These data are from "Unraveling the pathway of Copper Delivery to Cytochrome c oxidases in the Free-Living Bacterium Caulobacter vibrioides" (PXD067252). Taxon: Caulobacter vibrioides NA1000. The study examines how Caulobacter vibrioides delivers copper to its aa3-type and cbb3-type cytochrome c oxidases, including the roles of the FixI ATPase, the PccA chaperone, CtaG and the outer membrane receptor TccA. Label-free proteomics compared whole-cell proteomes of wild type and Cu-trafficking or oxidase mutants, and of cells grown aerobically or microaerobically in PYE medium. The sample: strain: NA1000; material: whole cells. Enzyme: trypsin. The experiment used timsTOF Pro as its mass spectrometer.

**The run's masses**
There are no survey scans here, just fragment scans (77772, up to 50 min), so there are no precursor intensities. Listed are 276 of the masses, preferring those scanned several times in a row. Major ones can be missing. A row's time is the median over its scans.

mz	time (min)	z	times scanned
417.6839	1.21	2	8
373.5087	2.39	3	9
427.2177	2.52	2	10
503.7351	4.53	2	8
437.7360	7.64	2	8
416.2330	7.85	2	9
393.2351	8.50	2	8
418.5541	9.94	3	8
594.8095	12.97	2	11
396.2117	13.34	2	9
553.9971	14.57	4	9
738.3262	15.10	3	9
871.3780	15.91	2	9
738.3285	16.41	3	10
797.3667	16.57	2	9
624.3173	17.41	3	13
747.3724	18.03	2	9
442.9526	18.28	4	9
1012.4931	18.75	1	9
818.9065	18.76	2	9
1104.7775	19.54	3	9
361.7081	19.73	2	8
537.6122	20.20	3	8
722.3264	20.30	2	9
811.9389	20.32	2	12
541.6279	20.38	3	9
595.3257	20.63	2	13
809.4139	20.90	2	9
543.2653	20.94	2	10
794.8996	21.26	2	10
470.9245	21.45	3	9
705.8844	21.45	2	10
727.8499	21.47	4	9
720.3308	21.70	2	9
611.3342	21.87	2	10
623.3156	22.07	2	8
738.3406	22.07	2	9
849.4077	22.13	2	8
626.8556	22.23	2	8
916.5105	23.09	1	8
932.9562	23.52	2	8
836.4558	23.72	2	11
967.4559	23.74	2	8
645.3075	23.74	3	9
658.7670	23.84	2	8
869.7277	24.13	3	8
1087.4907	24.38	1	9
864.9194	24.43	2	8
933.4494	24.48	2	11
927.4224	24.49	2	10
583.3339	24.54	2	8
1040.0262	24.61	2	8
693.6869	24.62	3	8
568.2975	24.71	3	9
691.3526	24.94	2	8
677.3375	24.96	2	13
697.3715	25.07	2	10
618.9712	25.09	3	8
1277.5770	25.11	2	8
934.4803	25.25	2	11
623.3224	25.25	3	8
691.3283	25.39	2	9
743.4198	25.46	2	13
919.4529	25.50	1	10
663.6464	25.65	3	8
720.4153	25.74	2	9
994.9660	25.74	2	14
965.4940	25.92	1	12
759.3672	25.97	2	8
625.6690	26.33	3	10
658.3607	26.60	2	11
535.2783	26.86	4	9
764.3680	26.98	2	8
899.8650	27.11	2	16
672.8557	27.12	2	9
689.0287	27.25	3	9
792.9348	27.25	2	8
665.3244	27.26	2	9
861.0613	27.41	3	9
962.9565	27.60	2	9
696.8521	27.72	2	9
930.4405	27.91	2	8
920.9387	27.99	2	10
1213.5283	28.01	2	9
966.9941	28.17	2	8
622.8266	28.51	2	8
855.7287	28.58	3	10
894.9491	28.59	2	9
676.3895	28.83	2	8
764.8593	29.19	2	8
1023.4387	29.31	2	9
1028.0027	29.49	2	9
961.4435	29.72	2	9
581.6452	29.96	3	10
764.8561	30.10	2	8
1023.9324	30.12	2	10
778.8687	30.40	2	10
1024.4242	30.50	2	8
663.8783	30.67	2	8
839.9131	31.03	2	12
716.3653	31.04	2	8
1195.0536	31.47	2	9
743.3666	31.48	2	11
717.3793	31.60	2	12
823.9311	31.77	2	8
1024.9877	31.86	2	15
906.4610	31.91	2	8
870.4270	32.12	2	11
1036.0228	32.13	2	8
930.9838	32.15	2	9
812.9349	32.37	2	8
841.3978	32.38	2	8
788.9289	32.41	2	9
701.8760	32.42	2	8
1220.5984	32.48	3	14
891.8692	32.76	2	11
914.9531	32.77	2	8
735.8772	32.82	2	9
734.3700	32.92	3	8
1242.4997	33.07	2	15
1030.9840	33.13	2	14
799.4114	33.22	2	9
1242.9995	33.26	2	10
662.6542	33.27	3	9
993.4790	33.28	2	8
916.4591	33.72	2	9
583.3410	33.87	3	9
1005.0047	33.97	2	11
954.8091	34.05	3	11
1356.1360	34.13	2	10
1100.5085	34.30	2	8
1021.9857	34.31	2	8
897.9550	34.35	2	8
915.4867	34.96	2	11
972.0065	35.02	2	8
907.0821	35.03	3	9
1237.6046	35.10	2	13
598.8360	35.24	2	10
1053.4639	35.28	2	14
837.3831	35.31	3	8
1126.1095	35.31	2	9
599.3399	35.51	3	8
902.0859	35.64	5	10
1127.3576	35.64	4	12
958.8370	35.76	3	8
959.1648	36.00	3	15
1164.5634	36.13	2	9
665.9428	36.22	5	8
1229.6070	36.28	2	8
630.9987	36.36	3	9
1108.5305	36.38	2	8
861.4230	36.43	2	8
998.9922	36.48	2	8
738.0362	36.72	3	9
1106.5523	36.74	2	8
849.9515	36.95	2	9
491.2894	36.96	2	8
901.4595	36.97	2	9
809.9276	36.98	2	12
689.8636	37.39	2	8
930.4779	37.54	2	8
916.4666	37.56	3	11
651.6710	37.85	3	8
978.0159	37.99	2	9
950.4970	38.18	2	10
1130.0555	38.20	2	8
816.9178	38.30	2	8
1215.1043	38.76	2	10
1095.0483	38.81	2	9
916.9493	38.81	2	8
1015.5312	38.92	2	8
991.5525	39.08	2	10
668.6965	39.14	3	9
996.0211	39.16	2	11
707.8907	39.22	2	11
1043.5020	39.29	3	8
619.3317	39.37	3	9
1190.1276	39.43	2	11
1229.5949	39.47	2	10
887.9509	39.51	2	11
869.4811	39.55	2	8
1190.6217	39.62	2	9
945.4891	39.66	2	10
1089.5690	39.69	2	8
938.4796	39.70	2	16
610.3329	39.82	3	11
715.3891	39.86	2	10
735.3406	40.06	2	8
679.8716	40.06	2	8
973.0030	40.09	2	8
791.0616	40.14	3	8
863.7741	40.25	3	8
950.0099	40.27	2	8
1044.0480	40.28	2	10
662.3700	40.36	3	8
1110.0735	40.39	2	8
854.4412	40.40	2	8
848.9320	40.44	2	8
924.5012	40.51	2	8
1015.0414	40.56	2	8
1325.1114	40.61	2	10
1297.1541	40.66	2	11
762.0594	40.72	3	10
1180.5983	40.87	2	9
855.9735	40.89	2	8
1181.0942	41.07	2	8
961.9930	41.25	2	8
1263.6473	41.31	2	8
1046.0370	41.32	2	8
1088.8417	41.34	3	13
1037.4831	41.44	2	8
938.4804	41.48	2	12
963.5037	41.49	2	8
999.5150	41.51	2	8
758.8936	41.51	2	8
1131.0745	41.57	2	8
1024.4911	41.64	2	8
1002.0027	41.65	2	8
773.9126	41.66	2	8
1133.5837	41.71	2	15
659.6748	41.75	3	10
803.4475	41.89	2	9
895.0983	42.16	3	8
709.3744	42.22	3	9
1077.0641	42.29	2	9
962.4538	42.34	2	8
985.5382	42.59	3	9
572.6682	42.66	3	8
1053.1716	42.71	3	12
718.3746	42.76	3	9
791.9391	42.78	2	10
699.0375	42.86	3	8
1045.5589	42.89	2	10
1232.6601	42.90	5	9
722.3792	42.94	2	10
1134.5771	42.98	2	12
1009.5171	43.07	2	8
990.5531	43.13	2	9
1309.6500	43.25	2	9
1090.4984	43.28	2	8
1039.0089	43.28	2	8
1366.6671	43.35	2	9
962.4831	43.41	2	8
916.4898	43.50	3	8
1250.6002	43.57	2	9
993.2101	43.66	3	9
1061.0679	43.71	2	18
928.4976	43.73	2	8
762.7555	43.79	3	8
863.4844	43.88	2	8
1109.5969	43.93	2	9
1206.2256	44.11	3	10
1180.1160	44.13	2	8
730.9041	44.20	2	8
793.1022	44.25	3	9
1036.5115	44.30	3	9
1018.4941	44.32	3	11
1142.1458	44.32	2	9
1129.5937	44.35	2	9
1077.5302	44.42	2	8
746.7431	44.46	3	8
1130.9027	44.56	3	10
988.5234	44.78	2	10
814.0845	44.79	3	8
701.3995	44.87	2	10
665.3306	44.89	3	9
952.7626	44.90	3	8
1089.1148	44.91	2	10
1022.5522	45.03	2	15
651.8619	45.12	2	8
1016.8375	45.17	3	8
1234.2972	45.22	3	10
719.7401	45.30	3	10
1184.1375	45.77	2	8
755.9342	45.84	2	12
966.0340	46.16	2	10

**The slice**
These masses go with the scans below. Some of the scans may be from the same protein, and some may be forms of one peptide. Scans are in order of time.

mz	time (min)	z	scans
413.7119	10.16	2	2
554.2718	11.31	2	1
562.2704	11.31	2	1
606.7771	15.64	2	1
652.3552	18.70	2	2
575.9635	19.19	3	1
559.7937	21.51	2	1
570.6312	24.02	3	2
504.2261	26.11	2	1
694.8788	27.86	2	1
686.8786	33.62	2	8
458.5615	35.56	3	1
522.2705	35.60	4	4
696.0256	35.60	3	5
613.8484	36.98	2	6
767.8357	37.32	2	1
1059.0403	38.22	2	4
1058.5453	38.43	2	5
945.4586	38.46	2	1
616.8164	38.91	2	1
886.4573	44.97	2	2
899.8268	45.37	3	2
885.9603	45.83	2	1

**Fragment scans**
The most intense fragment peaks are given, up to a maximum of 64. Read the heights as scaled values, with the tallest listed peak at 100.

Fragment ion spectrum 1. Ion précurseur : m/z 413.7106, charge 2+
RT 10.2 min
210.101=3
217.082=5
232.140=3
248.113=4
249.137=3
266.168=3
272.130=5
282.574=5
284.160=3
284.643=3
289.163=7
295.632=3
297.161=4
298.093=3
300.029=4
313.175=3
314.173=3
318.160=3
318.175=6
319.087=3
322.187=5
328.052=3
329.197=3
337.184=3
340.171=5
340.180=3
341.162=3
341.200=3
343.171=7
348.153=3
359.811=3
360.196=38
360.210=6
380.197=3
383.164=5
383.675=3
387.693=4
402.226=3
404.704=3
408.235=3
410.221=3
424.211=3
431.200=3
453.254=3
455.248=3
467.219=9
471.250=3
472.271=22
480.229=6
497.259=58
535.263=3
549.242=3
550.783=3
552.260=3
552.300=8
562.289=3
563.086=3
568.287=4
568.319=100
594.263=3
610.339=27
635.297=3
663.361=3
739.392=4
Labelled peaks:
  232.140 y2
  289.163 y3
  360.196 y4
  497.259 y5
  249.137 y5^2
  610.339 y6
  739.392 y7
  217.082 b2
  467.219 b4
  343.171 y4-NH3
  480.229 y5-NH3
  297.161 y6-NH3^2
  404.704 precursor-H2O^2
  322.187 IHA internal
Interpretation: SQ[+0.9840]IHAGGR [0.99]

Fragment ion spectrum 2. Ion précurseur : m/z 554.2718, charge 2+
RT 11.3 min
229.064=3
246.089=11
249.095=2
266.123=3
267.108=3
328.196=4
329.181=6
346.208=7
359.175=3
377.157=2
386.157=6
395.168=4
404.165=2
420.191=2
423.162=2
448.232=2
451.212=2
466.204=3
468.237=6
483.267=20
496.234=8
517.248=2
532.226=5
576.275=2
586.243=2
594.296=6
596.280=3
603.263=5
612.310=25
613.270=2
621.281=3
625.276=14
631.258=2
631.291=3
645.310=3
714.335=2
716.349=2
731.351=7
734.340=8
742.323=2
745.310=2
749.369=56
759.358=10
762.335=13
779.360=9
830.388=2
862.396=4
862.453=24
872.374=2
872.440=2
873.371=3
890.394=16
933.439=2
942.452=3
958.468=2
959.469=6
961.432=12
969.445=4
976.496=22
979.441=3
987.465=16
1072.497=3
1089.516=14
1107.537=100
Labelled peaks:
  346.208 y3
  483.267 y4
  612.310 y5
  749.369 y6
  862.453 y7
  976.496 y8
  246.089 b2
  359.175 b3
  496.234 b4
  625.276 b5
  762.335 b6
  890.394 b7
  961.432 b8
  328.196 y3-H2O
  329.181 y3-NH3
  594.296 y5-H2O
  731.351 y6-H2O
  959.469 y8-NH3
  229.064 b2-NH3
  745.310 b6-NH3
  873.371 b7-NH3
  468.237 a4
  734.340 a6
  862.396 a7
  933.439 a8
  1107.537 precursor
  266.123 HQ internal
  267.108 HE internal
  377.157 EHQ-H2O internal
  386.157 HEH-H2O internal
  395.168 EHQ internal
  404.165 HEH internal
  466.204 EHQA internal
  517.248 IHEH internal
  532.226 HEHQ internal
Interpretation: MNIHEHQAK [0.99]

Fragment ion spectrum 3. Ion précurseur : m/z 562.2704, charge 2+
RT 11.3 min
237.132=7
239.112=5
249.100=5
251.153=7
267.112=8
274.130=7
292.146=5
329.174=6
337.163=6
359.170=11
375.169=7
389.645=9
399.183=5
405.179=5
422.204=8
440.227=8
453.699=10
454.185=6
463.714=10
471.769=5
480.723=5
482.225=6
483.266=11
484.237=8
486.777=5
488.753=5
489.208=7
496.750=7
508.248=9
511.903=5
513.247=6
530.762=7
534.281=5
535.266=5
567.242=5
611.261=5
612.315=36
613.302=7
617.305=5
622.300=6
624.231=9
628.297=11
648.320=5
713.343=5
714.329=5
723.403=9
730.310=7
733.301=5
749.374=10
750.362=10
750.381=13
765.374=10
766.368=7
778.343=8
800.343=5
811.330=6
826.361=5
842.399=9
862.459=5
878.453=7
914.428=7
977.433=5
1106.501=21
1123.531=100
Against scan 2, the neutral mass is about 16.00 Da heavier. Recurring here: scan 2's y4, y5, y6 and y7. Shifted by that mass: scan 2's b3 to 375.169, b6 to 778.343, b8 to 977.433.
Labelled peaks:
  483.266 y4
  612.315 y5
  749.374 y6
  862.459 y7
  488.753 y8^2
  375.169 b3
  778.343 b6
  453.699 b7^2
  977.433 b8
  489.208 b8^2
  842.399 b7-CH4SO
  1123.531 precursor
Interpretation: M[+15.9949]NIHEHQAK [0.99]

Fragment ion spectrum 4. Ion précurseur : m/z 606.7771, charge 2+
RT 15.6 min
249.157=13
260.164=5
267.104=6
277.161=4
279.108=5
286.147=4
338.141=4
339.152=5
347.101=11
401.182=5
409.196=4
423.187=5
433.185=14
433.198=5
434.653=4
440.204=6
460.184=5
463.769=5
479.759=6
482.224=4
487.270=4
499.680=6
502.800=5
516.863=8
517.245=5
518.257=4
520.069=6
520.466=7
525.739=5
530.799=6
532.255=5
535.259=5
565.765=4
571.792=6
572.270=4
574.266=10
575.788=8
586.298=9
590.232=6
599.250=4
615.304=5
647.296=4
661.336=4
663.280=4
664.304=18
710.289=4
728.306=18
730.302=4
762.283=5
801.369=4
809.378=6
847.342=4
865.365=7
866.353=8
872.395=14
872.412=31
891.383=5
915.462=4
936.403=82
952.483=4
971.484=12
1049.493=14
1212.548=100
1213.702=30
Labelled peaks:
  728.306 y5
  865.365 y6
  433.185 y6^2
  936.403 y7
  1049.493 y8
  664.304 y5-CH4SO
  710.289 y5-H2O
  801.369 y6-CH4SO
  460.184 y7-NH3^2
  249.157 a2
  1212.548 precursor
Interpretation: YLAHEYM[+15.9949]NR [0.99]

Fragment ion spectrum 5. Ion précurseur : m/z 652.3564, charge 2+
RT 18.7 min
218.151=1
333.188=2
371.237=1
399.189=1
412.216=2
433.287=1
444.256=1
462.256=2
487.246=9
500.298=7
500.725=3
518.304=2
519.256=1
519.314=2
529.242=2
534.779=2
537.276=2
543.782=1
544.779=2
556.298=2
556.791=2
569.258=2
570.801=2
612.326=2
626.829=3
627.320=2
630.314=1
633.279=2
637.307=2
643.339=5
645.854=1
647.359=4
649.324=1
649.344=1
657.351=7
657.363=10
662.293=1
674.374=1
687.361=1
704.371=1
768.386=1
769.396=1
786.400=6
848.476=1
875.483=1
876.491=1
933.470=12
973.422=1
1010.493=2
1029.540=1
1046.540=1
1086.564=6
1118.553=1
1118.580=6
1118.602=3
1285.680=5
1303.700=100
Labelled peaks:
  218.151 y2
  487.246 y5
  657.351 y7
  786.400 y8
  933.470 y9
  1118.580 y11
  371.237 b4
  518.304 b5
  647.359 b6
  704.371 b7
  1086.564 b11
  543.782 b11^2
  412.216 y4-H2O
  768.386 y8-H2O
  500.298 b5-H2O
  630.314 b6-NH3
  534.779 b11-H2O^2
  643.339 precursor-H2O^2
  1303.700 precursor
Interpretation: GKGKFEGLGPDAK [0.99]

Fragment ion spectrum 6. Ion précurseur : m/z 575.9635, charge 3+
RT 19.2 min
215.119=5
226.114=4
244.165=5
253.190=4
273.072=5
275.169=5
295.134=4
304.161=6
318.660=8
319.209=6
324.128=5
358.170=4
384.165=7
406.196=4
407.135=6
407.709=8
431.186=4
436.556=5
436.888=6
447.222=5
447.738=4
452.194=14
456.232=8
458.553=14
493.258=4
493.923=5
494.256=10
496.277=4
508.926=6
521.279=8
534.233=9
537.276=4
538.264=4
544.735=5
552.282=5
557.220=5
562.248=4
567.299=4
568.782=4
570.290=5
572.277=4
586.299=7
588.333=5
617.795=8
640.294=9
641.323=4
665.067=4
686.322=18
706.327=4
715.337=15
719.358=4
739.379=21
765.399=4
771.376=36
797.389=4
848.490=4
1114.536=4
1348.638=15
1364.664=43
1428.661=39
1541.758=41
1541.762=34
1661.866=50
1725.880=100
Labelled peaks:
  304.161 y2
  617.795 y10^2
  686.322 y11^2
  1428.661 y12
  1541.758 y13
  771.376 y13^2
  552.282 y14^3
  572.277 y4-NH3
  1364.664 y12-CH4SO
  706.327 y12-NH3^2
  739.379 y13-CH4SO^2
  570.290 precursor-NH3^3
  324.128 GHE internal
Interpretation: ALIGHEQVAAM[+15.9949]REER [0.90]

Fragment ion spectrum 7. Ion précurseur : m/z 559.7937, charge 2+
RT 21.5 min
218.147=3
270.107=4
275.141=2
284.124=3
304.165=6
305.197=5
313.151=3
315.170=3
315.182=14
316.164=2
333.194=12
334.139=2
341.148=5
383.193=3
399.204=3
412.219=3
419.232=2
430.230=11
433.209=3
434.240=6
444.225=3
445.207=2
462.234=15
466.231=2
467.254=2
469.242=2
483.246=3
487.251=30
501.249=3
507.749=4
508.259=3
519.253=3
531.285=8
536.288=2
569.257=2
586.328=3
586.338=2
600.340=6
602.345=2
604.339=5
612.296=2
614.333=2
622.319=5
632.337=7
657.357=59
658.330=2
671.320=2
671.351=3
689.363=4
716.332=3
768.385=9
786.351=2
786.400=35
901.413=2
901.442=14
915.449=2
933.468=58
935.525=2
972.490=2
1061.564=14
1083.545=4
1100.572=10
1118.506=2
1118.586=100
Relative to scan 5, the neutral mass is about 185.13 Da lighter. Shared peaks include scan 5's y2, y5, y7 and y9. Moved by the same mass: scan 5's b6 to 462.234 (b4 here), b7 to 519.253 (b5 here), b11 to 901.442 (b9 here).
Labelled peaks:
  218.147 y2
  430.230 y4
  487.251 y5
  600.340 y6
  657.357 y7
  933.468 y9
  1061.564 y10
  531.285 y10^2
  333.194 b3
  462.234 b4
  519.253 b5
  632.337 b6
  689.363 b7
  901.442 b9
  972.490 b10
  315.170 y3-H2O
  412.219 y4-H2O
  469.242 y5-H2O
  768.385 y8-H2O
  915.449 y9-H2O
  315.182 b3-H2O
  316.164 b3-NH3
  444.225 b4-H2O
  445.207 b4-NH3
  501.249 b5-H2O
  614.333 b6-H2O
  671.351 b7-H2O
  305.197 a3
  434.240 a4
  1118.586 precursor
  270.107 GPD internal
  284.124 PDA internal
  334.139 FEG internal
  341.148 GPDA internal
  383.193 LGPD internal
Interpretation: GKFEGLGPDAK [0.99]

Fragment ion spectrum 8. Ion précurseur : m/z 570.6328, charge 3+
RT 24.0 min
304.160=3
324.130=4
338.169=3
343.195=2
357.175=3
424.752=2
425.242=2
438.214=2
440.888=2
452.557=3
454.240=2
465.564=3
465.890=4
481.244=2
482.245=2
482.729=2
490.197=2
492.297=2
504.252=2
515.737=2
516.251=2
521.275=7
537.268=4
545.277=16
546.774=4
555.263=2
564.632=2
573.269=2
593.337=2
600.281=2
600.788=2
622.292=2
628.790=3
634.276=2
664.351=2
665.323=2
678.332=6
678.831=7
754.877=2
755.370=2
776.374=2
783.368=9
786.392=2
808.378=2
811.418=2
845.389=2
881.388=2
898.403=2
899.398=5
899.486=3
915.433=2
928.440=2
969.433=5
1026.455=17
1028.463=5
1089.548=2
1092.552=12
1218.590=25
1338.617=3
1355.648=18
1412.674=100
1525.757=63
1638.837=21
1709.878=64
Compared with scan 6, this peptide measures about 15.99 Da lighter. Shared peaks include that scan's y2. Moved by the same mass, divided by the ion's charge: scan 6's y11^2 to 678.332, y12 to 1412.674, y13 to 1525.757.
Labelled peaks:
  304.160 y2
  481.244 y8^2
  1089.548 y9
  545.277 y9^2
  1218.590 y10
  1355.648 y11
  678.332 y11^2
  1412.674 y12
  1525.757 y13
  1638.837 y14
  492.297 b5
  845.389 y7-NH3
  600.788 y10-H2O^2
  1338.617 y11-NH3
  811.418 y14-NH3^2
  564.632 precursor-H2O^3
  1709.878 precursor
  324.130 GHE internal
  357.175 EQV internal
  678.831 y11^2 iso1
Interpretation: ALIGHEQVAAMREER [0.99]

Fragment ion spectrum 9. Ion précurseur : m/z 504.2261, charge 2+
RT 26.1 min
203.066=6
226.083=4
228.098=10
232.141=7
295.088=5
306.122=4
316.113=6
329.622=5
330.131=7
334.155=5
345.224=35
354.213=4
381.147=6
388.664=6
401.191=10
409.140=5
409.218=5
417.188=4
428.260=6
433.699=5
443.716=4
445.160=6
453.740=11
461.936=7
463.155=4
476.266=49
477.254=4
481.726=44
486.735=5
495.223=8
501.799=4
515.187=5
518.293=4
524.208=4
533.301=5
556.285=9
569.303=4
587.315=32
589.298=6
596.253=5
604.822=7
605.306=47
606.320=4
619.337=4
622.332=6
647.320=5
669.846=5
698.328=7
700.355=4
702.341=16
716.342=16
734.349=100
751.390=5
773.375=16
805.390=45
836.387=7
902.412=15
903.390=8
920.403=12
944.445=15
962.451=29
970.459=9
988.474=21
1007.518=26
Labelled peaks:
  232.141 y2
  345.224 y3
  476.266 y4
  605.306 y5
  734.349 y6
  805.390 y7
  920.403 y8
  203.066 b2
  716.342 y6-H2O
  902.412 y8-H2O
  903.390 y8-NH3
  495.223 precursor-H2O^2
  316.113 N[+0.9840]AE internal
  330.131 AEE internal
Interpretation: SN[+0.9840]AEEMLGR [0.98]

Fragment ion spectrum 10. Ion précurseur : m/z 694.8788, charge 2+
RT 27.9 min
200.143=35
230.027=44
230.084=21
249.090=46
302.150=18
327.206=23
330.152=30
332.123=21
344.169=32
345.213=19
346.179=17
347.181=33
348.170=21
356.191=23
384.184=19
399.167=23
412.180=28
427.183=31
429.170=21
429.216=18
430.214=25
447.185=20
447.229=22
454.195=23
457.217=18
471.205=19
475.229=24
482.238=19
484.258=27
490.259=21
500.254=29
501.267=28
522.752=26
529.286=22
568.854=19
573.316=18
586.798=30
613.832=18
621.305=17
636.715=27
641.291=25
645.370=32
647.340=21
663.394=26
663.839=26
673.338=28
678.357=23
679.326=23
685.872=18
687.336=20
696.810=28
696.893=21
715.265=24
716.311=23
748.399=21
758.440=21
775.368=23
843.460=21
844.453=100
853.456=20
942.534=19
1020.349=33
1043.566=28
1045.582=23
Labelled peaks:
  345.213 y3
  573.316 y5
  843.460 y8
  942.534 y9
  1043.566 y10
  346.179 b3
  447.229 b4
  327.206 y3-H2O
  586.798 y11-H2O^2
  429.216 b4-H2O
  685.872 precursor-H2O^2
Interpretation: VVM[+15.9949]TVAQADLPTK [0.90]

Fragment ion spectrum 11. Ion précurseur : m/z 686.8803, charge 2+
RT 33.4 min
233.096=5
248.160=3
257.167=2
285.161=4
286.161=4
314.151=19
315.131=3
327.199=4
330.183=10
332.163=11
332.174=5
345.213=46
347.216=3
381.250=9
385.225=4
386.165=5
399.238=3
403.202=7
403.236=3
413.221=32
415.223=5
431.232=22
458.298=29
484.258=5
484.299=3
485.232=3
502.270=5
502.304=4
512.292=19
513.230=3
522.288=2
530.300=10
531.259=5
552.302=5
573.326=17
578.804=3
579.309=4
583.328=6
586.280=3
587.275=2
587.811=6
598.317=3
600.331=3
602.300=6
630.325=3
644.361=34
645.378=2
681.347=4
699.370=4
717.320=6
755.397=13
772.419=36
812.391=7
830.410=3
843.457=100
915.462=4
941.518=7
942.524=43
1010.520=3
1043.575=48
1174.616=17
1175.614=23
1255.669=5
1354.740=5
Relative to scan 10, the neutral mass is about 16.00 Da lighter. The peaks in common include scan 10's y3, y5, y8, y9 and y10. Shifted by that mass: scan 10's b3 to 330.183, b4 to 431.232.
Labelled peaks:
  248.160 y2
  345.213 y3
  458.298 y4
  573.326 y5
  644.361 y6
  772.419 y7
  843.457 y8
  942.524 y9
  1043.575 y10
  522.288 y10^2
  1174.616 y11
  587.811 y11^2
  330.183 b3
  431.232 b4
  530.300 b5
  915.462 b9
  327.199 y3-H2O
  755.397 y7-NH3
  578.804 y11-H2O^2
  1255.669 y12-H2O
  413.221 b4-H2O
  512.292 b5-H2O
  583.328 b6-H2O
  403.236 a4
  502.304 a5
  233.096 MT internal
  314.151 VMT-H2O internal
  315.131 QAD internal
  332.163 VMT internal
  386.165 AQAD internal
  403.202 MTVA internal
  579.309 y11-H2O^2 iso1
  1175.614 y11 iso1
Interpretation: VVMTVAQADLPTK [0.99]

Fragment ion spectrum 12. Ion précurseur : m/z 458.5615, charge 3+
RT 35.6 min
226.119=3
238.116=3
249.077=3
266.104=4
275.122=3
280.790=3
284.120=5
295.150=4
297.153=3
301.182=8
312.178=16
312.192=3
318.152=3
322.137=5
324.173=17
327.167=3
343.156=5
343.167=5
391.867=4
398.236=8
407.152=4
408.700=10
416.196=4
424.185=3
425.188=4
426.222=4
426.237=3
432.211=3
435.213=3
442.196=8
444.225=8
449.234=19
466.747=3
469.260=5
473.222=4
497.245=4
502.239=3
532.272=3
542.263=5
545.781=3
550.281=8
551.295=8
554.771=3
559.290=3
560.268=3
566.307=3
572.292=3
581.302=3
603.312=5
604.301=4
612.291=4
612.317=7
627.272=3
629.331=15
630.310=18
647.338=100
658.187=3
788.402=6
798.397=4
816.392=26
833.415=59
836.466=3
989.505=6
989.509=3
Labelled peaks:
  312.178 y2
  449.234 y3
  550.281 y4
  647.338 y5
  324.173 y5^2
  833.415 y6
  466.747 y7^2
  989.505 y8
  545.781 y9^2
  581.302 y10^2
  284.120 b3
  442.196 b5
  295.150 y2-NH3
  432.211 y3-NH3
  532.272 y4-H2O
  629.331 y5-H2O
  630.310 y5-NH3
  816.392 y6-NH3
  408.700 y6-NH3^2
  572.292 y10-H2O^2
  424.185 b5-H2O
  327.167 PATG internal
  426.237 PATGV internal
  444.225 TGVW internal
  612.317 PATGVW internal
Interpretation: DPATGVWPTHHR [0.99]

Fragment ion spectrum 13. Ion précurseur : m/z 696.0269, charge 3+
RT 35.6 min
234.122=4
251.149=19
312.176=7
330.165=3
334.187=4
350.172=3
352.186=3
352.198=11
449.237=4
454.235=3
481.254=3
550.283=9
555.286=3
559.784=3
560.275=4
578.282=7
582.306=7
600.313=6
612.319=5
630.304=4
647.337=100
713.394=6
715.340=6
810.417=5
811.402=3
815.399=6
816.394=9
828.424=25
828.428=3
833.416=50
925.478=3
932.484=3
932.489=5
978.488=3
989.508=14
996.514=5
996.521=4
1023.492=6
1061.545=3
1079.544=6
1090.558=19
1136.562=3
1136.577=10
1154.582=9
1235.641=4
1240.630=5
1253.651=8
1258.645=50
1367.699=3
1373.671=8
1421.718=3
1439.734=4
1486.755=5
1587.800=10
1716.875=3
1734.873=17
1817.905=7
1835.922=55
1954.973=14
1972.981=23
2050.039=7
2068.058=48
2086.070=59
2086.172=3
Relative to scan 12, the neutral mass is about 712.40 Da heavier. The peaks in common include scan 12's y2, y3, y4, y5, y6 and y8. Shifted by that mass: scan 12's b3 to 996.514 (b9 here), b5 to 1154.582 (b11 here).
Labelled peaks:
  312.176 y2
  449.237 y3
  550.283 y4
  647.337 y5
  833.416 y6
  932.484 y7
  989.508 y8
  1090.558 y9
  1258.645 y11
  1373.671 y12
  1486.755 y13
  1587.800 y14
  1734.873 y15
  1835.922 y16
  1972.981 y17
  251.149 b2
  352.198 b3
  600.313 b5
  713.394 b6
  828.424 b7
  925.478 b8
  996.514 b9
  1154.582 b11
  1253.651 b12
  1439.734 b13
  630.304 y5-NH3
  815.399 y6-H2O
  816.394 y6-NH3
  1240.630 y11-H2O
  1716.875 y15-H2O
  1817.905 y16-H2O
  1954.973 y17-H2O
  334.187 b3-H2O
  481.254 b4-H2O
  582.306 b5-H2O
  810.417 b7-H2O
  454.235 b8-H2O^2
  1079.544 b10-H2O
  1136.577 b11-H2O
  1235.641 b12-H2O
  1421.718 b13-H2O
  2086.070 precursor
  330.165 TID internal
  350.172 TFT internal
Interpretation: IHTFTIDPATGVWPTHHR [0.99]

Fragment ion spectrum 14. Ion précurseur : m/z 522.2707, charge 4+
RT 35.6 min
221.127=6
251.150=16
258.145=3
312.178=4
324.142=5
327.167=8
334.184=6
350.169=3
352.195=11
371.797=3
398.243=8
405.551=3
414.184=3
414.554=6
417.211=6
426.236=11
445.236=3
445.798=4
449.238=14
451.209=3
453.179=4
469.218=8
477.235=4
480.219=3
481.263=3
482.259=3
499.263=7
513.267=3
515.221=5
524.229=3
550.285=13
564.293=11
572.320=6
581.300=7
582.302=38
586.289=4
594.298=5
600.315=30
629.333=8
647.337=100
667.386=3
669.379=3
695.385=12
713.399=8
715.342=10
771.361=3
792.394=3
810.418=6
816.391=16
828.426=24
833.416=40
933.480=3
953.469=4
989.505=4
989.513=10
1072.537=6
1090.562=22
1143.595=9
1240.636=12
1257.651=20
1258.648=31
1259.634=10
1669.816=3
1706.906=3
Same neutral mass as scan 13, in a different charge state and at about the same time. The peaks in common include that scan's y2, y3, y4, y5, y6, y8, y9 and y11.
Labelled peaks:
  312.178 y2
  449.238 y3
  550.285 y4
  647.337 y5
  833.416 y6
  417.211 y6^2
  989.505 y8
  1090.562 y9
  581.300 y10^2
  1258.648 y11
  251.150 b2
  352.195 b3
  499.263 b4
  600.315 b5
  713.399 b6
  828.426 b7
  629.333 y5-H2O
  816.391 y6-NH3
  1072.537 y9-H2O
  1240.636 y11-H2O
  334.184 b3-H2O
  582.302 b5-H2O
  695.385 b6-H2O
  810.418 b7-H2O
  572.320 a5
  258.145 TGV internal
  327.167 PATG internal
  350.169 TFT internal
  426.236 PATGV internal
  477.235 FTID internal
Interpretation: IHTFTIDPATGVWPTHHR [0.99]

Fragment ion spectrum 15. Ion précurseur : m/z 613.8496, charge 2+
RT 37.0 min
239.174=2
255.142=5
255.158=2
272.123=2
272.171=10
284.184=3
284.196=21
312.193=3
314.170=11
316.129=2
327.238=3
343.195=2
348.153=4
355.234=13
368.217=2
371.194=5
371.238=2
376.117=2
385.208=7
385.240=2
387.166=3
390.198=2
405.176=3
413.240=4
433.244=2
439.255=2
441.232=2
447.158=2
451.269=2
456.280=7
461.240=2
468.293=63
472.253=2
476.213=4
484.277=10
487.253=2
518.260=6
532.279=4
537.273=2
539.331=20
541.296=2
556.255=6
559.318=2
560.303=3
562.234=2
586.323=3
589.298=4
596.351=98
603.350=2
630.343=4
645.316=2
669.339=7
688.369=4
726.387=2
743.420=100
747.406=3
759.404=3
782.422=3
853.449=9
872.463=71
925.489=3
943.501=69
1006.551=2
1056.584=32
Labelled peaks:
  272.171 y2
  371.238 y3
  468.293 y4
  539.331 y5
  596.351 y6
  743.420 y7
  872.463 y8
  943.501 y9
  472.253 y9^2
  1056.584 y10
  284.196 b3
  355.234 b4
  484.277 b5
  688.369 b7
  759.404 b8
  255.142 y2-NH3
  451.269 y4-NH3
  726.387 y7-NH3
  925.489 y9-H2O
  327.238 a4
  456.280 a5
  314.170 LAE internal
  348.153 AEF internal
  405.176 AEFG internal
  413.240 VLAE internal
  461.240 LAEF internal
Interpretation: AVLAEFGAPVPR [0.99]
Probably mixed in: MDEAIISYMR, 2+, precursor 614.79. Ions: b3 376.117, b4 447.158, y4 556.255, y5 669.339, y6 782.422

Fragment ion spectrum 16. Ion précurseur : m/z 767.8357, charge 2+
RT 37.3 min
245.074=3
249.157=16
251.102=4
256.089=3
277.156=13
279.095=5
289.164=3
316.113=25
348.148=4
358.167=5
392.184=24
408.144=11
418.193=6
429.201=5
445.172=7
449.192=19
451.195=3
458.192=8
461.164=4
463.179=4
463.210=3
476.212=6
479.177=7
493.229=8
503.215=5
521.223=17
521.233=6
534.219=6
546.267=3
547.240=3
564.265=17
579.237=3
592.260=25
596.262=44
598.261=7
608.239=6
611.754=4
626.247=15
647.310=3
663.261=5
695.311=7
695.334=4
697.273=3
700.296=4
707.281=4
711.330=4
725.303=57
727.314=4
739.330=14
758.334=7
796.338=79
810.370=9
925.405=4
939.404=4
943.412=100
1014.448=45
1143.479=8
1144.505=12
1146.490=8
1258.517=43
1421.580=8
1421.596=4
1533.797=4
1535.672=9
Labelled peaks:
  289.164 y2
  449.192 y3
  596.262 y4
  725.303 y5
  796.338 y6
  943.412 y7
  1014.448 y8
  1143.479 y9
  1258.517 y10
  1421.580 y11
  277.156 b2
  392.184 b3
  521.223 b4
  592.260 b5
  739.330 b6
  810.370 b7
  939.404 b8
  579.237 y4-NH3
  925.405 y7-H2O
  463.210 y7-H2O^2
  503.215 b4-H2O
  249.157 a2
  493.229 a4
  564.265 a5
  251.102 YD-CO internal
  279.095 YD internal
  316.113 DEA internal
  408.144 YDE internal
  463.179 DEAF internal
  479.177 YDEA internal
Interpretation: LYDEAFAEFC[+57.0215]NR [0.99]

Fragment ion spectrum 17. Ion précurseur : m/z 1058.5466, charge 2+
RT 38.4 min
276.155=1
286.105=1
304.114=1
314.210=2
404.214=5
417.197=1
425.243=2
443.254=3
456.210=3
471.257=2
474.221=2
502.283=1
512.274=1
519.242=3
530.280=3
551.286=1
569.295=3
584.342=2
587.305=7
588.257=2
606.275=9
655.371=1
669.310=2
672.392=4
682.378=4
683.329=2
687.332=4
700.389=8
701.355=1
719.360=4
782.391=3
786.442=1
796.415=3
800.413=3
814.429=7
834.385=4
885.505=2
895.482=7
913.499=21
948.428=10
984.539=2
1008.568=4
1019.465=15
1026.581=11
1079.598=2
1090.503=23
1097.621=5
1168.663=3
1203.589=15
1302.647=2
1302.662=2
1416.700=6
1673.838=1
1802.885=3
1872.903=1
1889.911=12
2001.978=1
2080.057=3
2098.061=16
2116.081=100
Labelled peaks:
  276.155 y2
  404.214 y4
  519.242 y5
  606.275 y6
  719.360 y7
  834.385 y8
  948.428 y9
  1019.465 y10
  1090.503 y11
  1203.589 y12
  1302.647 y13
  1416.700 y14
  1673.838 y17
  1802.885 y18
  1889.911 y19
  314.210 b3
  443.254 b4
  530.280 b5
  587.305 b6
  700.389 b7
  814.429 b8
  913.499 b9
  1026.581 b10
  1097.621 b11
  1168.663 b12
  588.257 y6-H2O
  425.243 b4-H2O
  512.274 b5-H2O
  569.295 b6-H2O
  682.378 b7-H2O
  796.415 b8-H2O
  895.482 b9-H2O
  1008.568 b10-H2O
  672.392 a7
  786.442 a8
  885.505 a9
  2116.081 precursor
  286.105 SES-H2O internal
  304.114 SES internal
  417.197 ISES internal
Interpretation: IISESGLNVIAANDLSDGAEK [0.99]

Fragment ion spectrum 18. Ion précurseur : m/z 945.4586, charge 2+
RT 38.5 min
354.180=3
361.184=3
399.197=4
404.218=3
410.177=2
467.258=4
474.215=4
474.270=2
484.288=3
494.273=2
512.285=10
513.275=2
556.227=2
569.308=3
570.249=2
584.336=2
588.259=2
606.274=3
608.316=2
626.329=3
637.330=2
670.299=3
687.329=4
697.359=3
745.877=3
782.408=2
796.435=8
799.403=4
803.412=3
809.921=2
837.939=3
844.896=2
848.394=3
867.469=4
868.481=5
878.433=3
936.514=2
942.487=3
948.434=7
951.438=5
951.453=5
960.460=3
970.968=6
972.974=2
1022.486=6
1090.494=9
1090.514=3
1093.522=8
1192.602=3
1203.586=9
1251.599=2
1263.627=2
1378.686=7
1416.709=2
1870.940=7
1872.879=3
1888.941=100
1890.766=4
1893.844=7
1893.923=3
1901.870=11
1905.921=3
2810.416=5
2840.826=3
Against scan 17, the neutral mass is about 226.18 Da lighter. The peaks in common include scan 17's y4, y6, y9, y11, y12 and y14. Shifted by that mass: scan 17's b7 to 474.215 (b5 here), b8 to 588.259 (b6 here), b9 to 687.329 (b7 here), b12 to 942.487 (b10 here).
Labelled peaks:
  404.218 y4
  606.274 y6
  948.434 y9
  1090.494 y11
  1203.586 y12
  1416.709 y14
  474.215 b5
  588.259 b6
  687.329 b7
  942.487 b10
  570.249 b6-H2O
  670.299 b7-NH3
  782.408 b8-H2O
Interpretation: SESGLNVIAANDLSDGAEK [0.90]

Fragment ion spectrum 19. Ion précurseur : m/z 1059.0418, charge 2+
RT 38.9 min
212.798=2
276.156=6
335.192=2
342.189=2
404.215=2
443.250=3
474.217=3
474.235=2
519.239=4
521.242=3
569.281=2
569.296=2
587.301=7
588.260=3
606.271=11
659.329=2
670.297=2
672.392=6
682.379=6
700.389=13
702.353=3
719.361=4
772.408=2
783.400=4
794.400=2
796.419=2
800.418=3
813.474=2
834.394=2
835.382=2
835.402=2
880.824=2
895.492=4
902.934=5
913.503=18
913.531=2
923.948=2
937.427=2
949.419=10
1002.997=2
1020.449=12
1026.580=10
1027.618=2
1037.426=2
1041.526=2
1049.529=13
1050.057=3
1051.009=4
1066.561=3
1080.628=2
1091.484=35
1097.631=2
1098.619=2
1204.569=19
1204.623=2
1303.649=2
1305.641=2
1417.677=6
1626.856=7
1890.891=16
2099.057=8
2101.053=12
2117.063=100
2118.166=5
Against scan 17, the neutral mass is about 0.99 Da heavier. The peaks in common include scan 17's b10, b11, y2, y4, y5, y6, y7 and y8. Moved by the same mass: that scan's y9 to 949.419, y10 to 1020.449, y11 to 1091.484, y12 to 1204.569, y13 to 1303.649.
Labelled peaks:
  276.156 y2
  404.215 y4
  519.239 y5
  606.271 y6
  719.361 y7
  834.394 y8
  949.419 y9
  1020.449 y10
  1091.484 y11
  1204.569 y12
  1303.649 y13
  1417.677 y14
  794.400 y16^2
  1890.891 y19
  443.250 b4
  587.301 b6
  700.389 b7
  913.503 b9
  1026.580 b10
  1097.631 b11
  588.260 y6-H2O
  937.427 y19-NH3^2
  569.296 b6-H2O
  682.379 b7-H2O
  796.419 b8-H2O
  895.492 b9-H2O
  672.392 a7
  2117.063 precursor
Interpretation: IISESGLNVIAAN[+0.9840]DLSDGAEK [0.98]

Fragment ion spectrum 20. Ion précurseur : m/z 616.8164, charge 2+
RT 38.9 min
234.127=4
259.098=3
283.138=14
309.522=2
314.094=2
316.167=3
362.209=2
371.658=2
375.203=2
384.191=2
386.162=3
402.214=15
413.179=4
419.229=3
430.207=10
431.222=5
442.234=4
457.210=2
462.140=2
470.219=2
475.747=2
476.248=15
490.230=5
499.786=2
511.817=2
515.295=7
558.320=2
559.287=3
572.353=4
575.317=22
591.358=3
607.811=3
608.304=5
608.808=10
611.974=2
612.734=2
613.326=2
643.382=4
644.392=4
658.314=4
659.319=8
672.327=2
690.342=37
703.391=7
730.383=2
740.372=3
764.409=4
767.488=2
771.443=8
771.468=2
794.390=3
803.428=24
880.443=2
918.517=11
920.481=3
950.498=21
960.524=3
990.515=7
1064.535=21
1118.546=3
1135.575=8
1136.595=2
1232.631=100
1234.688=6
Labelled peaks:
  362.209 y4
  419.229 y5
  476.248 y6
  575.317 y7
  690.342 y8
  803.428 y9
  402.214 y9^2
  950.498 y10
  475.747 y10^2
  1064.535 y11
  1135.575 y12
  283.138 b3
  430.207 b4
  658.314 b6
  672.327 y8-H2O
  1118.546 y12-NH3
  559.287 y12-H2O^2
  413.179 b4-NH3
  740.372 b7-NH3
  607.811 precursor-H2O^2
  608.304 precursor-NH3^2
  1232.631 precursor
  375.203 NFL internal
  490.230 NFLD internal
Interpretation: PANFLDVGGGASK [0.99]

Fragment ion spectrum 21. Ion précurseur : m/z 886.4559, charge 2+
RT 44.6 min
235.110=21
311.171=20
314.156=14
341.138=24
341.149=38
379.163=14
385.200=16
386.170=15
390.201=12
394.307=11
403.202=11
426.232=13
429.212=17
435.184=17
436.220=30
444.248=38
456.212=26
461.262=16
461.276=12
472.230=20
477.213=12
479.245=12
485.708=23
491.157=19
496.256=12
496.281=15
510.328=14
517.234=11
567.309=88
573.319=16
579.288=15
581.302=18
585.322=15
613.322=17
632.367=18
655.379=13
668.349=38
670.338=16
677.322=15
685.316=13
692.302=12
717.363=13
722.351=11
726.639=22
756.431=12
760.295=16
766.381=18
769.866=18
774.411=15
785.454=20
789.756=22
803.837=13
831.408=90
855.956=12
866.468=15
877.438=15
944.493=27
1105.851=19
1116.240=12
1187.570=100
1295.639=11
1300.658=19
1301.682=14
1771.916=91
Labelled peaks:
  496.256 y4
  668.349 y6
  831.408 y7
  944.493 y8
  1187.570 y10
  1300.658 y11
  585.322 b6
  341.149 b4-H2O
  567.309 b6-H2O
  877.438 precursor-H2O^2
Interpretation: EAASLLN[+0.9840]QLYTAFMAK [0.55]; alternatively EAASLLNQ[+0.9840]LYTAFMAK [0.20]; alternatively something else [0.25]
Same sequence; the site is what is uncertain.

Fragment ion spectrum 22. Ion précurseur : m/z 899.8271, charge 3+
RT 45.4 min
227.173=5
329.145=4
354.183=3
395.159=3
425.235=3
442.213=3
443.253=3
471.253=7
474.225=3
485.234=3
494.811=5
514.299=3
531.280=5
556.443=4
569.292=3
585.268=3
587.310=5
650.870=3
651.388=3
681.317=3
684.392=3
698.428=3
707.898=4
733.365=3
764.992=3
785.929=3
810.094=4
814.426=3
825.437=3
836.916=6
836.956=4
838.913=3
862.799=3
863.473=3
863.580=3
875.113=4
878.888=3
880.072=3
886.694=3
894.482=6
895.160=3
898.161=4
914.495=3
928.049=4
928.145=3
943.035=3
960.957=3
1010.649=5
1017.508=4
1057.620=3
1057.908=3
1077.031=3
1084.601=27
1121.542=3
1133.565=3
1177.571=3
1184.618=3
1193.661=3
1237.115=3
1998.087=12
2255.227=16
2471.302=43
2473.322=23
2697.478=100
Against scan 17, this peptide measures about 581.38 Da heavier. Recurring here: that scan's b4, b6 and b8. Moved by the same mass: scan 17's y14 to 1998.087 (y20 here), y17 to 2255.227 (y23 here), y19 to 2471.302 (y25 here).
Labelled peaks:
  650.870 y13^2
  1998.087 y20
  1084.601 y22^2
  2255.227 y23
  2471.302 y25
  227.173 b2
  443.253 b4
  587.310 b6
  814.426 b8
  425.235 b4-H2O
  569.292 b6-H2O
  2697.478 precursor
Interpretation: IISESGLNVIAANDLSDGAEKIVAAVK [0.90]

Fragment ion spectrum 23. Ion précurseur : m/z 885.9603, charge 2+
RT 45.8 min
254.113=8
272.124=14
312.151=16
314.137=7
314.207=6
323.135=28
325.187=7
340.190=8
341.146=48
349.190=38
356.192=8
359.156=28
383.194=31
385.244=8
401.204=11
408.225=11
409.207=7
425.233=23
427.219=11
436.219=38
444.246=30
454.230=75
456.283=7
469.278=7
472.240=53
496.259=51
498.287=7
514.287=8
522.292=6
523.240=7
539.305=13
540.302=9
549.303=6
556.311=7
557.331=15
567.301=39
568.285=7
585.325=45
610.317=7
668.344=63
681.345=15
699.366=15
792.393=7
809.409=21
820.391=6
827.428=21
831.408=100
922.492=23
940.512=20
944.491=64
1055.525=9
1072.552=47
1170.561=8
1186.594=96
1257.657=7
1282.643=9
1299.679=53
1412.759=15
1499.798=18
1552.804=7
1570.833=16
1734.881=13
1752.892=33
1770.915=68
Labelled peaks:
  349.190 y3
  496.259 y4
  567.301 y5
  668.344 y6
  831.408 y7
  944.491 y8
  1072.552 y9
  1186.594 y10
  1299.679 y11
  1412.759 y12
  1499.798 y13
  1570.833 y14
  272.124 b3
  359.156 b4
  472.240 b5
  585.325 b6
  699.366 b7
  827.428 b8
  940.512 b9
  1055.525 y9-NH3
  1282.643 y11-NH3
  254.113 b3-H2O
  341.146 b4-H2O
  454.230 b5-H2O
  809.409 b8-H2O
  922.492 b9-H2O
  1257.657 b12-H2O
  444.246 a5
  557.331 a6
  1770.915 precursor
  314.207 SLL internal
  356.192 LNQ internal
  385.244 ASLL internal
  469.278 LLNQ internal
Interpretation: EAASLLNQLYTAFMAK [0.99]

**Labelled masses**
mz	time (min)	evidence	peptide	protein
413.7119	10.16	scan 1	SQ[+0.9840]IHAGGR	sucC
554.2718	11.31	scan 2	MNIHEHQAK	sucC
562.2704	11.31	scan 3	M[+15.9949]NIHEHQAK	sucC
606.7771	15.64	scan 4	YLAHEYM[+15.9949]NR	Methyltransferase (A0A0H3C8J9)
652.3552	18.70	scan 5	GKGKFEGLGPDAK	sucC
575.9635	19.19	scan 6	ALIGHEQVAAM[+15.9949]REER	Methyltransferase (A0A0H3C8J9)
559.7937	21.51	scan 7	GKFEGLGPDAK	sucC
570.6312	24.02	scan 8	ALIGHEQVAAMREER	Methyltransferase (A0A0H3C8J9)
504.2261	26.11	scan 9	SN[+0.9840]AEEMLGR	sucC
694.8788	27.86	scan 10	VVM[+15.9949]TVAQADLPTK	Methyltransferase (A0A0H3C8J9)
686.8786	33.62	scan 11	VVMTVAQADLPTK	Methyltransferase (A0A0H3C8J9)
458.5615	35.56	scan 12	DPATGVWPTHHR	sucC
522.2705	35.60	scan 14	IHTFTIDPATGVWPTHHR	sucC
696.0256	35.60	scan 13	IHTFTIDPATGVWPTHHR	sucC
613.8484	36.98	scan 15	AVLAEFGAPVPR	sucC
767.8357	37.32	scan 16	LYDEAFAEFC[+57.0215]NR	Methyltransferase (A0A0H3C8J9)
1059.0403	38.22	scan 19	IISESGLNVIAAN[+0.9840]DLSDGAEK	sucC
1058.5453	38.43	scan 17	IISESGLNVIAANDLSDGAEK	sucC
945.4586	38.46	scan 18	SESGLNVIAANDLSDGAEK	sucC
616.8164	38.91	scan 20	PANFLDVGGGASK	sucC
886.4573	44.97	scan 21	EAASLLN[+0.9840]QLYTAFMAK (uncertain)	sucC, if the peptide is right
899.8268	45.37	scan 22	IISESGLNVIAANDLSDGAEKIVAAVK	sucC
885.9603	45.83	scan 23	EAASLLNQLYTAFMAK	sucC

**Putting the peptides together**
- Scans 1, 2, 3, 5, 7, 9, 12, 13, 14, 15, 17, 18, 19, 20, 22 and 23: 13 peptides of Succinate--CoA ligase [ADP-forming] subunit beta (sucC, B8GYZ1). These scans cover residues 1-21, 47-67, 81-89, 154-171, 186-201, 293-305 and 370-396 of its 399 residues. Scan 21 may belong here too.
- Scans 4, 6, 8, 10, 11 and 16: 4 peptides of Methyltransferase (CCNA_01069, A0A0H3C8J9). These scans cover residues 94-105, 221-229 and 305-332 of its 511 residues.